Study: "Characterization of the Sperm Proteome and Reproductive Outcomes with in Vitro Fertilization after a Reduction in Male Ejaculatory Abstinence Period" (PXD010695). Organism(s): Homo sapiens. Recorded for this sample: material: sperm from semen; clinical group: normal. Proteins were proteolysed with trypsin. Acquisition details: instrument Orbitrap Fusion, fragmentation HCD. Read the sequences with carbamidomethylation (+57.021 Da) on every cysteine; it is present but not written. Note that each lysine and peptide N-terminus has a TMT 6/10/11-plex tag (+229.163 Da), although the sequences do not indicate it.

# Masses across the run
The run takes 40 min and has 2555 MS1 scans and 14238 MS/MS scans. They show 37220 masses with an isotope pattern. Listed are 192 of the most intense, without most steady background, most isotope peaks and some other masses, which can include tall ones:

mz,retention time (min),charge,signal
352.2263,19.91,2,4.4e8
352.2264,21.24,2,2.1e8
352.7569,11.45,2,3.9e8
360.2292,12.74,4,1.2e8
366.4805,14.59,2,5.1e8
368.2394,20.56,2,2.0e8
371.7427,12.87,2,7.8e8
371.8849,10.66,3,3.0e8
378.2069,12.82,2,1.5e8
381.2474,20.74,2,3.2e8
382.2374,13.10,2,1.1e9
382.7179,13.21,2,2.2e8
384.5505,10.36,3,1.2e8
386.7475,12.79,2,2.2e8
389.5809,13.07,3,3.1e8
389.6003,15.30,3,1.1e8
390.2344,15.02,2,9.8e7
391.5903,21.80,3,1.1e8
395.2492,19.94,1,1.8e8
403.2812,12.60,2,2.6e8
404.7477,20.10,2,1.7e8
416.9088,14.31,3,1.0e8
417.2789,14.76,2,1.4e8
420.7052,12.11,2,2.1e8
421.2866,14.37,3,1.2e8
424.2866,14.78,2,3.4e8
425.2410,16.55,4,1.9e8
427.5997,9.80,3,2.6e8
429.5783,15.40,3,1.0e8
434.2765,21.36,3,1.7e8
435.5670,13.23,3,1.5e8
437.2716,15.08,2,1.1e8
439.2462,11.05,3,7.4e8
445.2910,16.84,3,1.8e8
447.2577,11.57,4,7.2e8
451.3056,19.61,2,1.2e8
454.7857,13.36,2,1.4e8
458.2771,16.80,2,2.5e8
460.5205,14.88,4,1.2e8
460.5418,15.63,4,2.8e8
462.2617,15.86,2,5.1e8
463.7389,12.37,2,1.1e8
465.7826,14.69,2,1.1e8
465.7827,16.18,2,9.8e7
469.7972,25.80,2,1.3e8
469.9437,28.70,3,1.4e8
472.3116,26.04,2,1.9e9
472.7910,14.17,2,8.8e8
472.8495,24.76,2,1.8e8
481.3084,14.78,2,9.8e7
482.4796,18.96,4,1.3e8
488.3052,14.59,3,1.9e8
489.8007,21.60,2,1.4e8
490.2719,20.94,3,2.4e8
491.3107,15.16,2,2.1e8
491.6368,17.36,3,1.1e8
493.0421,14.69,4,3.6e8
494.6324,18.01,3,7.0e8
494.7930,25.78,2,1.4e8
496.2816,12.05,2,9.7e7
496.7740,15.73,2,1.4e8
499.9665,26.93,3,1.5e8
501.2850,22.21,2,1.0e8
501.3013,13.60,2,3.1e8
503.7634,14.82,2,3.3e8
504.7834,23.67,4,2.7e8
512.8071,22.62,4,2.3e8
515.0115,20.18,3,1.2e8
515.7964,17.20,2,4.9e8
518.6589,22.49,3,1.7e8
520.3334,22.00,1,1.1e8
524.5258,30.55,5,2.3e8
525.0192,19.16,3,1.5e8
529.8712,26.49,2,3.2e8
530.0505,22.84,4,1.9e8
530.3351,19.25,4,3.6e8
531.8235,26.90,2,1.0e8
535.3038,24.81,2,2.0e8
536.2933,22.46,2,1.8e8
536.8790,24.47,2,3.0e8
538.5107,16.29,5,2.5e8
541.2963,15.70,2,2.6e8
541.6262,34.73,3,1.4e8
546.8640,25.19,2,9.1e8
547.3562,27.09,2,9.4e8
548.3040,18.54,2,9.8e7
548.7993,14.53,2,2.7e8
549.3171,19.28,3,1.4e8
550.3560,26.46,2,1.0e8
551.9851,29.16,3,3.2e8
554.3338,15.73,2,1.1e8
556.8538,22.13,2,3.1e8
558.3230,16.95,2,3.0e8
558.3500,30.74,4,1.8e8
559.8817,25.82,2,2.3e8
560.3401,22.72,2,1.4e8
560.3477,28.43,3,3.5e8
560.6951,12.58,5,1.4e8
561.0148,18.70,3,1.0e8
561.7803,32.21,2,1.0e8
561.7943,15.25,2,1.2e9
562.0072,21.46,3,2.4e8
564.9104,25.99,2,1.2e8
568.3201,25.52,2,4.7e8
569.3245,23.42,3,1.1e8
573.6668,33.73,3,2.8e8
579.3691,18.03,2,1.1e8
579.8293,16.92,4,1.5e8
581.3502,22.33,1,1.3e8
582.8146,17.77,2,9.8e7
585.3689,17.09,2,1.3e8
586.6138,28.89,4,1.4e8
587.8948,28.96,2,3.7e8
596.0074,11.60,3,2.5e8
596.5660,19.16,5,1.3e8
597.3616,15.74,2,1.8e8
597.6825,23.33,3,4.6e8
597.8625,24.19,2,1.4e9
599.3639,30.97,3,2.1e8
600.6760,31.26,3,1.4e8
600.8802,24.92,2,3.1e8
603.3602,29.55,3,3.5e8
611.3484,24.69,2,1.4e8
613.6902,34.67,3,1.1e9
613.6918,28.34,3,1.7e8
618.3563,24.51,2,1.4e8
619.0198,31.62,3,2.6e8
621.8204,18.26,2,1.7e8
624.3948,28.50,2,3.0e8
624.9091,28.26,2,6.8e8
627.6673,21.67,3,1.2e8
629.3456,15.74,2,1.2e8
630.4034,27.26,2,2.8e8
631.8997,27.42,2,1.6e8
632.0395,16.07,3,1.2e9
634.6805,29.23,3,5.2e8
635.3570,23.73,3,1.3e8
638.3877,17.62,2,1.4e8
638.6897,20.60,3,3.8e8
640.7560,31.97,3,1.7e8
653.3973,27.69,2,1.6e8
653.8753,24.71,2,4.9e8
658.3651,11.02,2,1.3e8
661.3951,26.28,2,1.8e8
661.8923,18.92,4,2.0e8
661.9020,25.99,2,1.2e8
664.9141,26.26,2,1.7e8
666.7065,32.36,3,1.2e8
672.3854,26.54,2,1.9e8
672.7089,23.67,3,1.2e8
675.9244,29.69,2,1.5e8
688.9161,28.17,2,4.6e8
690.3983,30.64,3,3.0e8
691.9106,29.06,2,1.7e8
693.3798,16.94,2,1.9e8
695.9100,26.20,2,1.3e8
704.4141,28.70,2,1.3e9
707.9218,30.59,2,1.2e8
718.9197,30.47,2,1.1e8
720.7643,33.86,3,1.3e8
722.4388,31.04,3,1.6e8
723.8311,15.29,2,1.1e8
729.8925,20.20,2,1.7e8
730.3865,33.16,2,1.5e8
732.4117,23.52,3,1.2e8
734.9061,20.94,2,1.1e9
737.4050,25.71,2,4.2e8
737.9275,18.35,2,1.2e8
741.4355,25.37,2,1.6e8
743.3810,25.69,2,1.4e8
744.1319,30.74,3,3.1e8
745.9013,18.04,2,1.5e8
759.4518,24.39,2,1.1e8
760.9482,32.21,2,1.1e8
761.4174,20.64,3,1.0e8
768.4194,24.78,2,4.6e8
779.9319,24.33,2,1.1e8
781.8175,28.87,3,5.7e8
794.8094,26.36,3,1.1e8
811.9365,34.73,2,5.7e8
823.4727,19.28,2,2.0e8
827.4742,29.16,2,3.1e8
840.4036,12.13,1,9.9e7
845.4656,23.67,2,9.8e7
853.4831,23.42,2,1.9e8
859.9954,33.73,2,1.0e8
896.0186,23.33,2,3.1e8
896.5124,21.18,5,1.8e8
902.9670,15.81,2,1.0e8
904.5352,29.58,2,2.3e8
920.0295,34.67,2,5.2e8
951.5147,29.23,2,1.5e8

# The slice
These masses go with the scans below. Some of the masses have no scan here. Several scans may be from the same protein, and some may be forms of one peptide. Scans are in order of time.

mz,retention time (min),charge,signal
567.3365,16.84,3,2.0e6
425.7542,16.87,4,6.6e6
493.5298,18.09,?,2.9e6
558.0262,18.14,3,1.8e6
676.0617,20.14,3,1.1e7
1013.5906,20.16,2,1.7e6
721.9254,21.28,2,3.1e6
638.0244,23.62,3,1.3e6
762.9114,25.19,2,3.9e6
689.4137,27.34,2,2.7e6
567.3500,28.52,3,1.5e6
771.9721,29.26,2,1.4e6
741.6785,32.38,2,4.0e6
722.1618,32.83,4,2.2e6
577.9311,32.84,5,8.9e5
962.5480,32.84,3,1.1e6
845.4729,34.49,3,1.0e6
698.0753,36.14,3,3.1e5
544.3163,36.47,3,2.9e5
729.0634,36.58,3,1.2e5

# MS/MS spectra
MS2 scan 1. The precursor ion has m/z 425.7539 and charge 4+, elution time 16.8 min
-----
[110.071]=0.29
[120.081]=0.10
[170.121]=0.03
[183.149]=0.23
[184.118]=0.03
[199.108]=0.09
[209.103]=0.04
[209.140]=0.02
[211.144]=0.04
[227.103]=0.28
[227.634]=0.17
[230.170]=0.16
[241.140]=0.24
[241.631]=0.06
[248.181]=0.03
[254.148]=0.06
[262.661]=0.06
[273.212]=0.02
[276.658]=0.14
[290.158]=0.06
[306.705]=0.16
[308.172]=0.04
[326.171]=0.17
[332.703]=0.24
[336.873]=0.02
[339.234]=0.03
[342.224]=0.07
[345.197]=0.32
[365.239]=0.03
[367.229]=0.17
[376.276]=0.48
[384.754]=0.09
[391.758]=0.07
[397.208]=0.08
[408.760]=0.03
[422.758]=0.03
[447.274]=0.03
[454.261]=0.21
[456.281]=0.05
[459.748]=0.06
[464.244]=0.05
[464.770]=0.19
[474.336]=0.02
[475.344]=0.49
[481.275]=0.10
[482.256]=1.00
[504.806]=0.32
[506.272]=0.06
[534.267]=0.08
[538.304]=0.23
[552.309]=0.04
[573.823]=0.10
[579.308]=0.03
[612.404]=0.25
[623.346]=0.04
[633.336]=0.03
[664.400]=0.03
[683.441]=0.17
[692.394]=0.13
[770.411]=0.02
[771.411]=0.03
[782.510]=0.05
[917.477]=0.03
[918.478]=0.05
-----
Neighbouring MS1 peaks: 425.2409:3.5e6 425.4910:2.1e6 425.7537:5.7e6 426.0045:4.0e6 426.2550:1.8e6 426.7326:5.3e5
Possible peptides:
#1 DHPLPEVAHVK [99%]
Labelled peaks:
110.071 imm(H)
183.149 internal PL-CO
199.108 internal PE-CO
209.103 internal AH
211.144 internal PL
227.103 internal PE
230.170 intact tag
241.631 b2++
290.158 b3++
306.705 y3++
308.172 internal VAH
326.171 internal PEV
336.873 y7+++
342.224 y4++
345.197 b1
376.276 y1
391.758 y5++
397.208 internal PEVA
447.274 y6-H2O++
454.261 a2
456.281 y6++
459.748 b6++
464.244 b2-H2O
475.344 y2
482.256 b2
504.806 y7++
534.267 internal PEVAH
579.308 b3
612.404 y3
633.336 internal PEVAHV
664.400 a4
683.441 y4
692.394 b4
782.510 y5

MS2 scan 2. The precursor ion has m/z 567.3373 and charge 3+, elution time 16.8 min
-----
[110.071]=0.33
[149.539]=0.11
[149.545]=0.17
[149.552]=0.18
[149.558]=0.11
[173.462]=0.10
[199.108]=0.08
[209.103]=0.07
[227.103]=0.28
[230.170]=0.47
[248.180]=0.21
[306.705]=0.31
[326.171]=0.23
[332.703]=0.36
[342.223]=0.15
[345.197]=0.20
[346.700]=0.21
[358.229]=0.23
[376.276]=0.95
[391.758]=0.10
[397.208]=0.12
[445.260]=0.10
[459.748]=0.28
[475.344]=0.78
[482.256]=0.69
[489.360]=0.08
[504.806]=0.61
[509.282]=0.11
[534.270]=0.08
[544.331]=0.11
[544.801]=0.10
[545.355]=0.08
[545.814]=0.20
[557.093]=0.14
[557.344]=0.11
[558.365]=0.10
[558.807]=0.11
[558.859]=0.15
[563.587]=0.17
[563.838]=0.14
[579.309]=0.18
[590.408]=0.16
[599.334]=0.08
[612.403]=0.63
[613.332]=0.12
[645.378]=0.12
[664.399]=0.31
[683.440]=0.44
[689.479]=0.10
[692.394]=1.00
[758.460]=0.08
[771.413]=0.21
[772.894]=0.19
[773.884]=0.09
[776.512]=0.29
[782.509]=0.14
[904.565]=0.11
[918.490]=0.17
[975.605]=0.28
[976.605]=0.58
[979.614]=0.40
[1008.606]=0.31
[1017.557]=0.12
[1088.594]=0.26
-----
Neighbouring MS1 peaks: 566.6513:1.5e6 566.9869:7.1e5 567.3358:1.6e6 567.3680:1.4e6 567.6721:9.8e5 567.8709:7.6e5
Same neutral mass as scan 1, in a different charge state and at about the same time. Recurring here: that scan's y2, y3, y3++, y4, y4++, y5, y5++ and y7++.
Possible peptides:
#1 DHPLPEVAHVK [99%]
Labelled peaks:
110.071 imm(H)
199.108 internal PE-CO
209.103 internal AH
227.103 internal PE
230.170 intact tag
306.705 y3++
326.171 internal PEV
342.223 y4++
345.197 b1
346.700 b4++
376.276 y1
391.758 y5++
397.208 internal PEVA
459.748 b6++
475.344 y2
482.256 b2
504.806 y7++
509.282 b7++
534.270 internal PEVAH
544.801 b8++
579.309 b3
612.403 y3
613.332 b9++
664.399 a4
683.440 y4
692.394 b4
782.509 y5
918.490 b6
1008.606 y7
1017.557 b7
1088.594 b8

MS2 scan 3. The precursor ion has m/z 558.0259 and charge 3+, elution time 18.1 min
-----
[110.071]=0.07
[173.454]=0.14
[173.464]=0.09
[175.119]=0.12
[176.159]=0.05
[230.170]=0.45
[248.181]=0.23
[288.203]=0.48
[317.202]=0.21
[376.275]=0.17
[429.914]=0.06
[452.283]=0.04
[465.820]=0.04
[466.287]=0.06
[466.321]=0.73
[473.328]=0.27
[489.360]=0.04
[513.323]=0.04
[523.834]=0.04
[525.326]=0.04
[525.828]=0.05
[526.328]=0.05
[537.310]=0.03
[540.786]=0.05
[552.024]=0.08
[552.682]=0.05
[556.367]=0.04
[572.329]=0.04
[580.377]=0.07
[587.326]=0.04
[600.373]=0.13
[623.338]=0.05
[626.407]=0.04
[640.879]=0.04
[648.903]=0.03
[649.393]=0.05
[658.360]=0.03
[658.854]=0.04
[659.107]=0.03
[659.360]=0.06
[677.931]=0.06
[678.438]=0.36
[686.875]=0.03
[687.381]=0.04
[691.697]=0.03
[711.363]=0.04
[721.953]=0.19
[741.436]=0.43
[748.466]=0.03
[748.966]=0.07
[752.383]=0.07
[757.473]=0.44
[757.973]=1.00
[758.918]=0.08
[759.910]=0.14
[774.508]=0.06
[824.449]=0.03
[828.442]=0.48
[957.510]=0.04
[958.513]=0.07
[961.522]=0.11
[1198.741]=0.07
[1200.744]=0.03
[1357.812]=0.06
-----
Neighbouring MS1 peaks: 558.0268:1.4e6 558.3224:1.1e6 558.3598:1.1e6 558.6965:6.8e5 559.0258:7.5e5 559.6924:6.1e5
Possible peptides:
#1 SPVLDTKPK [99%]
Labelled peaks:
230.170 intact tag
317.202 b1
376.275 y1
466.321 y4++
473.328 y2
513.323 b3
523.834 y5++
552.024 precursor-H2O+++
556.367 internal TKP
580.377 y6++
600.373 b7++
626.407 b4
648.903 b8++
678.438 y8++
741.436 b5

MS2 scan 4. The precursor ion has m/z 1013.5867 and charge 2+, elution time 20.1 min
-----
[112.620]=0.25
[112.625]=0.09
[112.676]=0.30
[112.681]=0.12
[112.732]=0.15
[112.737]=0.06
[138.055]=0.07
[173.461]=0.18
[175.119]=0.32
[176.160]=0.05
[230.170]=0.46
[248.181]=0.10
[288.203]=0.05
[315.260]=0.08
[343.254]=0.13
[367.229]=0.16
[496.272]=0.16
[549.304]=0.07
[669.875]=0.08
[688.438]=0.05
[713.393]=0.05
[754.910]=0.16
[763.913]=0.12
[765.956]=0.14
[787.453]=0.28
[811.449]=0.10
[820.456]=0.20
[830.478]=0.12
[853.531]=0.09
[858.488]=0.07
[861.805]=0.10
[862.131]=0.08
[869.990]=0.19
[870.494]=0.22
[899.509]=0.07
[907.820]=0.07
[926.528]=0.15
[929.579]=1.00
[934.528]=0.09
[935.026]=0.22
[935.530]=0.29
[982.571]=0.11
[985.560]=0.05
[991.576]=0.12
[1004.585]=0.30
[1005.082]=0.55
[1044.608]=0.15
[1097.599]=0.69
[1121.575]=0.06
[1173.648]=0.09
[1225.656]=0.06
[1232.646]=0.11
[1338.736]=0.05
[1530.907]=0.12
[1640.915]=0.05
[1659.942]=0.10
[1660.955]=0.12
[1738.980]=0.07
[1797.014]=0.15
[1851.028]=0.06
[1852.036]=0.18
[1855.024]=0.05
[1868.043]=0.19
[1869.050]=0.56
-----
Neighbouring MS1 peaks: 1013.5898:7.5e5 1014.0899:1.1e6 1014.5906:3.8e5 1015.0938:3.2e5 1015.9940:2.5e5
Possible peptides:
#1 HEKEDGAISTIVLR [99%]
Labelled peaks:
175.119 y1
230.170 intact tag
288.203 y2
367.229 b1
496.272 b2
669.875 b8++
688.438 y6
713.393 b9++
754.910 b10-H2O++
763.913 b10++
765.956 y12++
811.449 b11-H2O++
820.456 b11++
830.478 y13++
853.531 b3
869.990 b12++
870.494 b12++ M+1
926.528 b13++
929.579 y9
982.571 b4
1004.585 precursor-H2O++
1005.082 precursor-NH3++
1044.608 y10
1097.599 b5
1173.648 y11
1225.656 b7
1338.736 b8
1530.907 y12
1659.942 y13
1660.955 y13 M+1
1738.980 b12

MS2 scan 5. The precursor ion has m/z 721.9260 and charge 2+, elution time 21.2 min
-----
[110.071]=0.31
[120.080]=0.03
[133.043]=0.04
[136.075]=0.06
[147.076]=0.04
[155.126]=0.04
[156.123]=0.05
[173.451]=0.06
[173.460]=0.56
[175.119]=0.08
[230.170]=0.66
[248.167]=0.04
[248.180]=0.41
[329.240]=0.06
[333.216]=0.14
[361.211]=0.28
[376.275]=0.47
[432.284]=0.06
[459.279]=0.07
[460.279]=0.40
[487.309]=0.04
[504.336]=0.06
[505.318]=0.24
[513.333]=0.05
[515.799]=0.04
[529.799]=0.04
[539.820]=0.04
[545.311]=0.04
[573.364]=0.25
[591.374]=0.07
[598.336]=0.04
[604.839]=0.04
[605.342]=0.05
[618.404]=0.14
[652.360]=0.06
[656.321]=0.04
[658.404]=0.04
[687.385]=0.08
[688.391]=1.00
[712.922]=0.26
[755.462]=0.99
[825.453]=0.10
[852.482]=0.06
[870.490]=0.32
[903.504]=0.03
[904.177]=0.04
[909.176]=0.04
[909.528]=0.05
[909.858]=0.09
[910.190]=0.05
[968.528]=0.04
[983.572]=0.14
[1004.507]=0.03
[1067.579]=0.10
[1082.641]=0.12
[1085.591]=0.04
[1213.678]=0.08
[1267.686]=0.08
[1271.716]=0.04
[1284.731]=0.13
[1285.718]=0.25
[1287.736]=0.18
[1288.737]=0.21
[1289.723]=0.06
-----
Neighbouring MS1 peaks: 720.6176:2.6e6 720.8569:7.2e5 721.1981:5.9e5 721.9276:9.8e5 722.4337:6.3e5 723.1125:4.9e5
Possible peptides:
#1 MVIN[Deamidated]HLEK [99%]
Labelled peaks:
110.071 imm(H)
230.170 intact tag
333.216 a1
361.211 b1
376.275 y1
432.284 a2
460.279 b2
487.309 y2-H2O
505.318 y2
573.364 b3
618.404 y3
688.391 b4
712.922 precursor-H2O++
755.462 y4
825.453 b5
852.482 y5-H2O
870.490 y5
983.572 y6
1067.579 b7
1082.641 y7

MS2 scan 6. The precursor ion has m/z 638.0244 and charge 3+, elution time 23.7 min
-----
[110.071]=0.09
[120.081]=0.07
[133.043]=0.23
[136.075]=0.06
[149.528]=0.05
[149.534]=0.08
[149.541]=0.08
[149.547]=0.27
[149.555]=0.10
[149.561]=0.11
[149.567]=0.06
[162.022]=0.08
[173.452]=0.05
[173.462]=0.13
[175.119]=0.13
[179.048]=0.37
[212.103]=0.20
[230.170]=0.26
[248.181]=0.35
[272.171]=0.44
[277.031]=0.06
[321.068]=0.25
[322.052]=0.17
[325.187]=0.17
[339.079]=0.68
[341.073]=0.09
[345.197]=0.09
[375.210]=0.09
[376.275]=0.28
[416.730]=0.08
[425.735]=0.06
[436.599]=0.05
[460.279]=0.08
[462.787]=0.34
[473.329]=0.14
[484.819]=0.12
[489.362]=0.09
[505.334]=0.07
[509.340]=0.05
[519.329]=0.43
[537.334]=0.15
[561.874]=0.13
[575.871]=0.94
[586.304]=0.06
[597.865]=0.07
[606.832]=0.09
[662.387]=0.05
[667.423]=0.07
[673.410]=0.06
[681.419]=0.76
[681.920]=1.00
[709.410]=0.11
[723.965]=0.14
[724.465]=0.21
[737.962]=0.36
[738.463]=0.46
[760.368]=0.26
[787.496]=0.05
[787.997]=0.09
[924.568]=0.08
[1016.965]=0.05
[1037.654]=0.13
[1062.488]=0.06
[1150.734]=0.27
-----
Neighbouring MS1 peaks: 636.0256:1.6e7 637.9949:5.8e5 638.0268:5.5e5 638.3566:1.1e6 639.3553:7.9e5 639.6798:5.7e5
Possible peptides:
#1 KAHEILPNLVCC [99%]
Labelled peaks:
110.071 imm(H)
133.043 imm(C(cam))
179.048 y1
230.170 intact tag
321.068 y2-H2O
325.187 internal LPN
339.079 y2
462.787 b4++
519.329 b5++
575.871 b6++
681.419 b8++
681.920 b8++ M+1
737.962 b9++
738.463 b9++ M+1
787.496 b10++
787.997 b10++ M+1
924.568 b4
1037.654 b5
1150.734 b6

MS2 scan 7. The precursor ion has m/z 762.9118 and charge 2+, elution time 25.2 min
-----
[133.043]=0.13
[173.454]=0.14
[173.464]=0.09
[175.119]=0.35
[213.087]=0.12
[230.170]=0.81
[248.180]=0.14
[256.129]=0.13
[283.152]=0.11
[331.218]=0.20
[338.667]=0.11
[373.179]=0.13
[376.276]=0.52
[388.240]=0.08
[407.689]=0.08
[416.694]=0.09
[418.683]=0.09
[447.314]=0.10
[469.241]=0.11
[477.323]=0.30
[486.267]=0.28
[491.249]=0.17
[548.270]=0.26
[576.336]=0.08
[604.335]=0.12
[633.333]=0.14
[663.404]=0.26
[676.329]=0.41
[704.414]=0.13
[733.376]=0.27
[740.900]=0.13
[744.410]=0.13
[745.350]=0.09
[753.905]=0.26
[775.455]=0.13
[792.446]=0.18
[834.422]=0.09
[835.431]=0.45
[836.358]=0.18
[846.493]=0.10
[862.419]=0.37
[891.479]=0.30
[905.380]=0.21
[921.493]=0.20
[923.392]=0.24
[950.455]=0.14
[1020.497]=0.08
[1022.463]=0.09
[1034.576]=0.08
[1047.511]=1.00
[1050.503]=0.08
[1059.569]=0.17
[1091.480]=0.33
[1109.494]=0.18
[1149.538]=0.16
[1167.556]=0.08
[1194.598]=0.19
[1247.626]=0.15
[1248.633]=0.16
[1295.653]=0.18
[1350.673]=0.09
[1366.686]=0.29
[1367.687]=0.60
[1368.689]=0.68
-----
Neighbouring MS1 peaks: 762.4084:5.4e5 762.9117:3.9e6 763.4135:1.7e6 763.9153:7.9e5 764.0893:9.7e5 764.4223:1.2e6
Possible peptides:
#1 TCLEEWTK [99%]
Labelled peaks:
133.043 imm(C(cam))
230.170 intact tag
331.218 b1
376.276 y1
477.323 y2
491.249 b2
576.336 a3
604.335 b3
663.404 y3
733.376 b4
753.905 precursor-H2O++
792.446 y4
834.422 a5
862.419 b5
921.493 y5
1034.576 y6
1149.538 b7
1194.598 y7

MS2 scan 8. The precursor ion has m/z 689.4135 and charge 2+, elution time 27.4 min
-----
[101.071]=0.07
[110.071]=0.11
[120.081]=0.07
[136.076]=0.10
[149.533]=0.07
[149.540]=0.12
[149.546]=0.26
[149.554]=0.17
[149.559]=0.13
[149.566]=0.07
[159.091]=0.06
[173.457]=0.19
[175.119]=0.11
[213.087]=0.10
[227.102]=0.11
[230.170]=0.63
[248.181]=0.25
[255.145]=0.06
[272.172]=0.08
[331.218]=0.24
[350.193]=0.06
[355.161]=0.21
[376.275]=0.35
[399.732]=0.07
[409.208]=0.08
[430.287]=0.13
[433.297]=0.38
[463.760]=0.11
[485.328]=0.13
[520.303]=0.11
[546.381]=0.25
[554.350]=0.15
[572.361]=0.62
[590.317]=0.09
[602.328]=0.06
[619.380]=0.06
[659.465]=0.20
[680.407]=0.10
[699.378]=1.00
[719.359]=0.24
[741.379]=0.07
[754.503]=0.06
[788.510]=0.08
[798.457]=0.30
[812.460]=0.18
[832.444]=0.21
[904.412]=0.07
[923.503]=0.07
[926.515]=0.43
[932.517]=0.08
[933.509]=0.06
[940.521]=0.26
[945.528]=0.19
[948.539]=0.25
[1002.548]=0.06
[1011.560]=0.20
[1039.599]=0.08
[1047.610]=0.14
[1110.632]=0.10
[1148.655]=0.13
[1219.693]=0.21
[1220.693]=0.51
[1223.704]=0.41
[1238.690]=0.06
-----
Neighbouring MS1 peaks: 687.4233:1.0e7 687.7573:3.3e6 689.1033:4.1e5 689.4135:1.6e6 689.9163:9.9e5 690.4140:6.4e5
Possible peptides:
#1 TVCELLGK [99%]
Labelled peaks:
230.170 intact tag
331.218 b1
376.275 y1
430.287 b2
433.297 y2
546.381 y3
590.317 b3
659.465 y4
680.407 precursor-H2O++
719.359 b4
788.510 y5
832.444 b5
945.528 b6
948.539 y6
1002.548 b7
1047.610 y7

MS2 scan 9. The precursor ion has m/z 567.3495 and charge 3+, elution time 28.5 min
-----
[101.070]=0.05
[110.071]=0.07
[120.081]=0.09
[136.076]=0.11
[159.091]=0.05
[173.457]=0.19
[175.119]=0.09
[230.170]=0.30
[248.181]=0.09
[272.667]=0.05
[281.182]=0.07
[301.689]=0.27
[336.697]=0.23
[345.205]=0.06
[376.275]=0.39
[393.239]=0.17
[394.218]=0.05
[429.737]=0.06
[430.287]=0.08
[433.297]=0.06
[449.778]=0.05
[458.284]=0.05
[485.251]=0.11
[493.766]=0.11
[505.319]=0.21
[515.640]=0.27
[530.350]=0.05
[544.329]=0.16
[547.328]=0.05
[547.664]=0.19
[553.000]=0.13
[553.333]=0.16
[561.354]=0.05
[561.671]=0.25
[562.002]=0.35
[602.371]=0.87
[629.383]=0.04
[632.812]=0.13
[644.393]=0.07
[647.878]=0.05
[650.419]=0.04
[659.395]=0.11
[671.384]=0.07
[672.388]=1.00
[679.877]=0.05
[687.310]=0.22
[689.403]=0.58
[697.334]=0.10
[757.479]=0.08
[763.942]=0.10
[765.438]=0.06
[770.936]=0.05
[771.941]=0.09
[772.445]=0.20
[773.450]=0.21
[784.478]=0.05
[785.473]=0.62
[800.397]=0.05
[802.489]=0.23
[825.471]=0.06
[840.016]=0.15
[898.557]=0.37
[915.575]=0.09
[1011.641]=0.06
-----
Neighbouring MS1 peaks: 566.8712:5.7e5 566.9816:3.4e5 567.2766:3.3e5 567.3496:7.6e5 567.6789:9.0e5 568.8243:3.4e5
Possible peptides:
#1 SINQILLSPEK [99%]
Labelled peaks:
101.070 imm(Q)
230.170 intact tag
301.689 y3++
345.205 y4++
376.275 y1
430.287 b2
449.778 y6-NH3++
505.319 y2
544.329 b3
561.671 precursor-NH3+++
562.002 precursor-NH3+++ M+1
602.371 y3
644.393 a4
672.388 b4
689.403 y4
757.479 a5
784.478 y5-H2O
785.473 b5
802.489 y5
898.557 b6
915.575 y6
1011.641 b7

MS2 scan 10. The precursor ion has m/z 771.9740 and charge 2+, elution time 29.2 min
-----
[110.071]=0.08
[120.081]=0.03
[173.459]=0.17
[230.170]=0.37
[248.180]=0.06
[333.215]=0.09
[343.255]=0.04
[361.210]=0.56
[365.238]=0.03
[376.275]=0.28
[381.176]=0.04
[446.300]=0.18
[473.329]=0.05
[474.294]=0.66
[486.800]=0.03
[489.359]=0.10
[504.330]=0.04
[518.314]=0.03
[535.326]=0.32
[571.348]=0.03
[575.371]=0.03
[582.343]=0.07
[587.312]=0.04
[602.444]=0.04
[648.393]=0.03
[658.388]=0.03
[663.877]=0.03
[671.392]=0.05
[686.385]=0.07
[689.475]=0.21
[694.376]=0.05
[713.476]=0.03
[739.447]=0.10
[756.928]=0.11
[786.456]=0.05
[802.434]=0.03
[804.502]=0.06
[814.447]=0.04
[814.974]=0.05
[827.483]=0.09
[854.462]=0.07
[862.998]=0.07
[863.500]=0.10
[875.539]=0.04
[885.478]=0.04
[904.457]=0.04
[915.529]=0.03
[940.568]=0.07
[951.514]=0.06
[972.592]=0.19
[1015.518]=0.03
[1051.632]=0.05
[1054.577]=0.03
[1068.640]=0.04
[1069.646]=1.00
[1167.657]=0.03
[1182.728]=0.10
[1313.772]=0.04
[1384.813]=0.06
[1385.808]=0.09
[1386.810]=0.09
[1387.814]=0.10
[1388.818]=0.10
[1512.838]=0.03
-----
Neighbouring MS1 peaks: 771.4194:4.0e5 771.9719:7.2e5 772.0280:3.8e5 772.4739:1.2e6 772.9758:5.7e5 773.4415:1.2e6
Possible peptides:
#1 MIPPADSLLK [99%]
Labelled peaks:
230.170 intact tag
333.215 a1
361.210 b1
376.275 y1
381.176 internal PPAD
446.300 a2
474.294 b2
486.800 y7++
489.359 y2
535.326 y8++
571.348 b3
602.444 y3
689.475 y4
804.502 y5
854.462 b6
875.539 y6
972.592 y7
1051.632 y8-H2O
1054.577 b8
1069.646 y8
1167.657 b9
1182.728 y9

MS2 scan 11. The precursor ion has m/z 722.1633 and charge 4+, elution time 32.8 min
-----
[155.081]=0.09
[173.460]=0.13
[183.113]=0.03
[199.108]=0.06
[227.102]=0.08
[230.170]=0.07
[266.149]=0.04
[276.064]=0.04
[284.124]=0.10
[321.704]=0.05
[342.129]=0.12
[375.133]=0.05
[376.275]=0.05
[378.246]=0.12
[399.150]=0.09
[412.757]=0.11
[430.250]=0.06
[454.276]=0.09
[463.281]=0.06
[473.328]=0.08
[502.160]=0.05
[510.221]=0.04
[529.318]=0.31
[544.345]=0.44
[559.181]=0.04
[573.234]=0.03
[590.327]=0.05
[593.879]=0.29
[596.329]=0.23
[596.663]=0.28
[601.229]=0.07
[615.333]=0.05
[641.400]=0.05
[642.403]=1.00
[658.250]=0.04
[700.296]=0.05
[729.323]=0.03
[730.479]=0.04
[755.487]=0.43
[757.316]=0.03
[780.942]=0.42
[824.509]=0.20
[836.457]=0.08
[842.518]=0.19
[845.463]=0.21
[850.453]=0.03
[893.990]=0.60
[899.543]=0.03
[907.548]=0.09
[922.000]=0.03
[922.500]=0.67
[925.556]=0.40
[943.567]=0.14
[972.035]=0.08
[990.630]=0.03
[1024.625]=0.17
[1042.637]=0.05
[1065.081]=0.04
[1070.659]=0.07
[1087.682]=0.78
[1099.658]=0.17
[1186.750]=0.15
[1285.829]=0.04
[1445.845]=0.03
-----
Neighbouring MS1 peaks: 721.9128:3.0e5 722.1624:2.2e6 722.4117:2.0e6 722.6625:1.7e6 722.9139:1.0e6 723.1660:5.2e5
Possible peptides:
#1 AEVLISTVGPEDCVVPFLTRPK [99%]
Labelled peaks:
155.081 internal GP
199.108 internal PE-CO
227.102 internal PE
230.170 intact tag
276.064 internal DC
284.124 internal GPE
342.129 internal PED
375.133 internal DCV
376.275 y1
399.150 internal GPED
430.250 b2
473.328 y2
502.160 internal PEDC
529.318 b3
544.345 y7++
593.879 y8++
596.329 y13+++
596.663 y13+++ M+1
601.229 internal PEDCV
615.333 y14+++
642.403 b4
700.296 internal PEDCVV
730.479 y4
755.487 b5
780.942 y11++
824.509 b6-H2O
836.457 y12-H2O++
842.518 b6
845.463 y12++
893.990 y13++
922.500 y14++
925.556 b7-H2O
943.567 b7
972.035 y15++
990.630 y6
1024.625 b8-H2O
1042.637 b8
1070.659 y7-NH3
1087.682 y7
1099.658 b9
1186.750 y8
1285.829 y9
1445.845 y10

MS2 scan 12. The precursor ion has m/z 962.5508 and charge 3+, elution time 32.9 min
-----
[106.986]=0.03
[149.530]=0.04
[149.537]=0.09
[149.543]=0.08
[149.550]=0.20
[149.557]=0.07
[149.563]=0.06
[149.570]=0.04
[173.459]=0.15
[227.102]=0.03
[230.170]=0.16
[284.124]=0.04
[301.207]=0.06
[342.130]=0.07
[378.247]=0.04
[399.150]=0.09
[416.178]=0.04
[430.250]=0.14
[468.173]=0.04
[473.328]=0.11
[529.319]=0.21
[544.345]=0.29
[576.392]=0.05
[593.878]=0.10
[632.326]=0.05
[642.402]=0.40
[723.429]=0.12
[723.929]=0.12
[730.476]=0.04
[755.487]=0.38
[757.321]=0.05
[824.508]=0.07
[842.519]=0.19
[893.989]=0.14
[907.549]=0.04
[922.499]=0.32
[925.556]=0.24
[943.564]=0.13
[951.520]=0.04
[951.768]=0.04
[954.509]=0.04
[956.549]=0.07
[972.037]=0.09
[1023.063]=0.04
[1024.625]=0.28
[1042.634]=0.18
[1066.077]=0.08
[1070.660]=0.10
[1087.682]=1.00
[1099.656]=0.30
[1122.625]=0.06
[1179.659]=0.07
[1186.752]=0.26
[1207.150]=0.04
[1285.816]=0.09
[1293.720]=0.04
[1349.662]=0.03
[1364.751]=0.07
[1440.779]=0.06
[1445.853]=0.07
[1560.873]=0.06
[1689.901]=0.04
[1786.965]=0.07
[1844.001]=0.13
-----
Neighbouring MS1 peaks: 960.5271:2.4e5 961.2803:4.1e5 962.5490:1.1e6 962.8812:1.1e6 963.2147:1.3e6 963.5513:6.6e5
Same neutral mass as scan 11, in a different charge state and at about the same time. The peaks in common include that scan's y7++, y8, y8++, y9, y10, y13++, y14++ and y15++.
Possible peptides:
#1 AEVLISTVGPEDCVVPFLTRPK [99%]
Labelled peaks:
227.102 internal PE
230.170 intact tag
284.124 internal GPE
301.207 b1
342.130 internal PED
399.150 internal GPED
430.250 b2
473.328 y2
529.319 b3
544.345 y7++
593.878 y8++
642.402 b4
723.429 y10++
723.929 y10++ M+1
730.476 y4
755.487 b5
824.508 b6-H2O
842.519 b6
893.989 y13++
922.499 y14++
925.556 b7-H2O
943.564 b7
956.549 precursor-H2O+++
972.037 y15++
1024.625 b8-H2O
1042.634 b8
1066.077 y17++
1070.660 y7-NH3
1087.682 y7
1099.656 b9
1122.625 y18++
1186.752 y8
1207.150 b20++
1285.816 y9
1440.779 b12
1445.853 y10
1560.873 y11
1786.965 y13
1844.001 y14

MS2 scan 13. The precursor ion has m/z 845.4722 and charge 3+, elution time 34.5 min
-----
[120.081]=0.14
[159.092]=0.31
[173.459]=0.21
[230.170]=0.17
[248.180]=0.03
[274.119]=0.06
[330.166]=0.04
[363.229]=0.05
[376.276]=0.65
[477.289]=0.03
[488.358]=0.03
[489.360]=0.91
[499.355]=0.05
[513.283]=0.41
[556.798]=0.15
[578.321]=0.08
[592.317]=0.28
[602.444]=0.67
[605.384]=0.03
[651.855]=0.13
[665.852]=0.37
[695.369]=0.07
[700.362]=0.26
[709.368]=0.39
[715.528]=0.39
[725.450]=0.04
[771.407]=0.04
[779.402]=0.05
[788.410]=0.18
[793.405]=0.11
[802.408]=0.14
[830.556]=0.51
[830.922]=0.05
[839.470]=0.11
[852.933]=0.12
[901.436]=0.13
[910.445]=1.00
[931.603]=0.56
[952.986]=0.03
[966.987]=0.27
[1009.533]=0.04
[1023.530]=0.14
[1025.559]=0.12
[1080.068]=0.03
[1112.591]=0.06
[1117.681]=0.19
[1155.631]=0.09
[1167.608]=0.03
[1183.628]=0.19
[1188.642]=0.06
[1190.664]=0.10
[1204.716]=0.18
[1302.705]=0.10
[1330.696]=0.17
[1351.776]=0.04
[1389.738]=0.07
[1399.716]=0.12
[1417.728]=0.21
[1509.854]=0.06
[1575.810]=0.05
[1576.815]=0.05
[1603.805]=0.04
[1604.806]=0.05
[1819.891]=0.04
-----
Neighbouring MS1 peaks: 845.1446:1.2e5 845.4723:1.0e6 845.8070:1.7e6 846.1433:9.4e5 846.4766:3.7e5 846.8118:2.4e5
Possible peptides:
#1 IRPEGQDSAFSWTDLLLK [99%]
Labelled peaks:
120.081 imm(F)
159.092 imm(W)
230.170 intact tag
274.119 internal SW
330.166 internal TDL
363.229 b4++
376.276 y1
489.360 y2
499.355 b2
513.283 b7++
556.798 b8++
592.317 b9++
602.444 y3
665.852 b10++
700.362 b11-H2O++
709.368 b11++
715.528 y4
725.450 b4
793.405 b12-H2O++
802.408 b12++
830.556 y5
839.470 precursor-H2O+++
852.933 b13++
901.436 b14-H2O++
910.445 b14++
931.603 y6
966.987 b15++
1009.533 y16-H2O++
1023.530 b16++
1025.559 b7
1080.068 b17++
1112.591 b8
1117.681 y7
1155.631 a9
1183.628 b9
1204.716 y8
1302.705 a10
1330.696 b10
1351.776 y9
1389.738 a11
1399.716 b11-H2O
1417.728 b11
1509.854 y11
1575.810 a12
1576.815 a12 M+1
1603.805 b12
1604.806 b12 M+1
1819.891 b14

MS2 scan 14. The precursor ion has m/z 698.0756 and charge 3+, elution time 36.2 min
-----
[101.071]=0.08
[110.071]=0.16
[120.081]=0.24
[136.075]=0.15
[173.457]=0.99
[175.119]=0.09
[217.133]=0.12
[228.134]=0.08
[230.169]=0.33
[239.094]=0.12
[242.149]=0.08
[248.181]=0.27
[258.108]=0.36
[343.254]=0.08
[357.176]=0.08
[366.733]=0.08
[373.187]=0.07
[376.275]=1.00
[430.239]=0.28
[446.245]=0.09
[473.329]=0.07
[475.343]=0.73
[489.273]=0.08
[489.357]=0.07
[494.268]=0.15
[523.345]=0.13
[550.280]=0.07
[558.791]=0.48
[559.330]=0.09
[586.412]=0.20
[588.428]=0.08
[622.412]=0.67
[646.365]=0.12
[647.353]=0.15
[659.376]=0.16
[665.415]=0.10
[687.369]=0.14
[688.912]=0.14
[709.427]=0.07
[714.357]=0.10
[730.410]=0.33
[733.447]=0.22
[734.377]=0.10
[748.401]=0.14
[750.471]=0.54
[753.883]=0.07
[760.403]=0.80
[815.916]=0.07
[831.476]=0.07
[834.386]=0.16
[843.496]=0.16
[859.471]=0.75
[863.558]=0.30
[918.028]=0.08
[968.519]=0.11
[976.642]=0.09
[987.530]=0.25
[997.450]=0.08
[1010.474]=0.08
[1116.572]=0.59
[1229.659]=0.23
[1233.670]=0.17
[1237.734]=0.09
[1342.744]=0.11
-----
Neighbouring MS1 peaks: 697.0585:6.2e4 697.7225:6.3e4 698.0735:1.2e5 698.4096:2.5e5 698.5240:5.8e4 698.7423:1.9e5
Possible peptides:
#1 TDLSNVQELLQFVK [99%]
Labelled peaks:
101.071 imm(Q)
120.081 imm(F)
228.134 internal VQ
230.169 intact tag
242.149 internal LQ
258.108 internal QE
357.176 internal VQE
376.275 y1
446.245 b2
475.343 y2
559.330 b3
622.412 y3
646.365 b4
733.447 y4-NH3
750.471 y4
760.403 b5
831.476 a6
859.471 b6
863.558 y5
976.642 y6
987.530 b7
1116.572 b8
1229.659 b9
1342.744 b10

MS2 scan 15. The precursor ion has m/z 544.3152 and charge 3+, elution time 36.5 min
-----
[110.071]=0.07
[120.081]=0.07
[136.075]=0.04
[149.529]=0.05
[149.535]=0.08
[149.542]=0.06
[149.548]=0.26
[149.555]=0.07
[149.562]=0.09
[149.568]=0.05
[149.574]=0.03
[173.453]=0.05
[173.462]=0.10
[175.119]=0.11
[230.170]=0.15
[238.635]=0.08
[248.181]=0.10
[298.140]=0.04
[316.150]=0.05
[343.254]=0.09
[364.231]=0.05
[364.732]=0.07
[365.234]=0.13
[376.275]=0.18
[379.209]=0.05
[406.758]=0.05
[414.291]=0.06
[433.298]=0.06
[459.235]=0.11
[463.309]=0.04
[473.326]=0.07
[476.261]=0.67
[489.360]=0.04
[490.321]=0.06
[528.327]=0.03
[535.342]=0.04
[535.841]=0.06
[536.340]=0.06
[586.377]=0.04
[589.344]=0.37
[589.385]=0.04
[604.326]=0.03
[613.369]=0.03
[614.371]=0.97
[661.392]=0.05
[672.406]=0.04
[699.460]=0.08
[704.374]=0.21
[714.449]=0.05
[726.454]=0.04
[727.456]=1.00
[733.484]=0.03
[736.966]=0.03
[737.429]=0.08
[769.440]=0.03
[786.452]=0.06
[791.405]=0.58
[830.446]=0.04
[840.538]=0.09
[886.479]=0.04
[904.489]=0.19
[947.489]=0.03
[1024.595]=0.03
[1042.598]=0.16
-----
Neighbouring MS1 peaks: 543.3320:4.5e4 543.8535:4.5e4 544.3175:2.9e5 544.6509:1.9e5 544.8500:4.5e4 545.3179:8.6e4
Possible peptides:
#1 IAEALLSDLPGFR [99%]
Labelled peaks:
120.081 imm(F)
175.119 y1
230.170 intact tag
238.635 y4++
298.140 internal LSD-H2O
316.150 internal LSD
343.254 b1
379.209 y3
414.291 b2
459.235 y4-NH3
476.261 y4
586.377 a4
589.344 y5
614.371 b4
699.460 a5
704.374 y6
727.456 b5
791.405 y7
840.538 b6
886.479 y8-H2O
904.489 y8
1024.595 b8-H2O
1042.598 b8

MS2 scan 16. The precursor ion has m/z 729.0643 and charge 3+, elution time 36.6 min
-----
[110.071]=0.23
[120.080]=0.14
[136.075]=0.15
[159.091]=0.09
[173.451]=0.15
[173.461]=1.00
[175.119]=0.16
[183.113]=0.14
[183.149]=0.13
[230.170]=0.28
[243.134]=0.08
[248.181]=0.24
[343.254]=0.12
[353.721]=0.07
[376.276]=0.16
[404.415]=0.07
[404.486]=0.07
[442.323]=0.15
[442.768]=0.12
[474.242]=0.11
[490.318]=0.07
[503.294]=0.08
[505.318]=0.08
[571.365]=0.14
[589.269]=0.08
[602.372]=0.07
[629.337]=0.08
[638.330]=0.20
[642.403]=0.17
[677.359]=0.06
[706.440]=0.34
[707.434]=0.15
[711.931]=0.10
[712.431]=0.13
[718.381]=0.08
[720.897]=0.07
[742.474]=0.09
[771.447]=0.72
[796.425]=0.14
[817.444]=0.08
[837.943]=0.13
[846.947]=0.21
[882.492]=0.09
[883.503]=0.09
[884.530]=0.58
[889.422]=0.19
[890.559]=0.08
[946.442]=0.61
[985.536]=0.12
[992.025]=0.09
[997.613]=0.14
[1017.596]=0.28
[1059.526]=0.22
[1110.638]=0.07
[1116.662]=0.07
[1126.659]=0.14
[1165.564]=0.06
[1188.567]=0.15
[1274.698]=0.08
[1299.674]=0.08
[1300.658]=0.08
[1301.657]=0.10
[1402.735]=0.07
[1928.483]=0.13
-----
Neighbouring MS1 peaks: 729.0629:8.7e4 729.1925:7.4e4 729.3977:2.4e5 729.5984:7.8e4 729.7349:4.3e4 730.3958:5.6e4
Possible peptides:
#1 EVLAELLELGCPEQSLR [99%]
Labelled peaks:
175.119 y1
230.170 intact tag
503.294 y4
571.365 b3
642.403 b4
771.447 b5
884.530 b6
889.422 y7
946.442 y8
997.613 b7
1059.526 y9
1126.659 b8
1188.567 y10
1301.657 y11

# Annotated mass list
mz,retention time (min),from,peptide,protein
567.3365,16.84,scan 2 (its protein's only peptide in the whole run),DHPLPEVAHVK,COX4I1 (rests on one peptide)
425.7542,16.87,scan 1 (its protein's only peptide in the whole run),DHPLPEVAHVK,COX4I1 (rests on one peptide)
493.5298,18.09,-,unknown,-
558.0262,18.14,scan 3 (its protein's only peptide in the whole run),SPVLDTKPK,CLCC1 (rests on one peptide)
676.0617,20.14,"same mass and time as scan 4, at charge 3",HEKEDGAISTIVLR,CCT8
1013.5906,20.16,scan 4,HEKEDGAISTIVLR,CCT8
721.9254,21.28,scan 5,MVIN[Deamidated]HLEK,CCT8
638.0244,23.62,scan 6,KAHEILPNLVCC,CCT8
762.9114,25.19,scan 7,TCLEEWTK,DYNC2H1
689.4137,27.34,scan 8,TVCELLGK,DYNC2H1
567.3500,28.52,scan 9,SINQILLSPEK,PSME4
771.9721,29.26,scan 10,MIPPADSLLK,DNALI1
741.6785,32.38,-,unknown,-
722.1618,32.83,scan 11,AEVLISTVGPEDCVVPFLTRPK,MARS1
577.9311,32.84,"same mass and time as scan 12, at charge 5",AEVLISTVGPEDCVVPFLTRPK,MARS1
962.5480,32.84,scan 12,AEVLISTVGPEDCVVPFLTRPK,MARS1
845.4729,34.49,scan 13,IRPEGQDSAFSWTDLLLK,MARS1
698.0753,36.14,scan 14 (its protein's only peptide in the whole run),TDLSNVQELLQFVK,POGLUT1 (rests on one peptide)
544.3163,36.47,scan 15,IAEALLSDLPGFR,DYNC2H1
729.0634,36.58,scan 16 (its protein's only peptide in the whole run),EVLAELLELGCPEQSLR,CFAP119 (rests on one peptide)

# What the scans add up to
- Scans 4, 5 and 6: 3 peptides of T-complex protein 1 subunit theta (CCT8, P50990). These scans cover residues 55-62, 138-149 and 365-378 of its 548 residues.
- Scans 7, 8 and 15: 3 peptides of Cytoplasmic dynein 2 heavy chain 1 (DYNC2H1, Q8NCM8). These scans cover residues 502-514, 1770-1777 and 3224-3231 of its 4307 residues.
- Scans 11, 12 and 13: 2 peptides of Methionine--tRNA ligase, cytoplasmic (MARS1, P56192). These scans cover residues 26-47 and 624-641 of its 900 residues.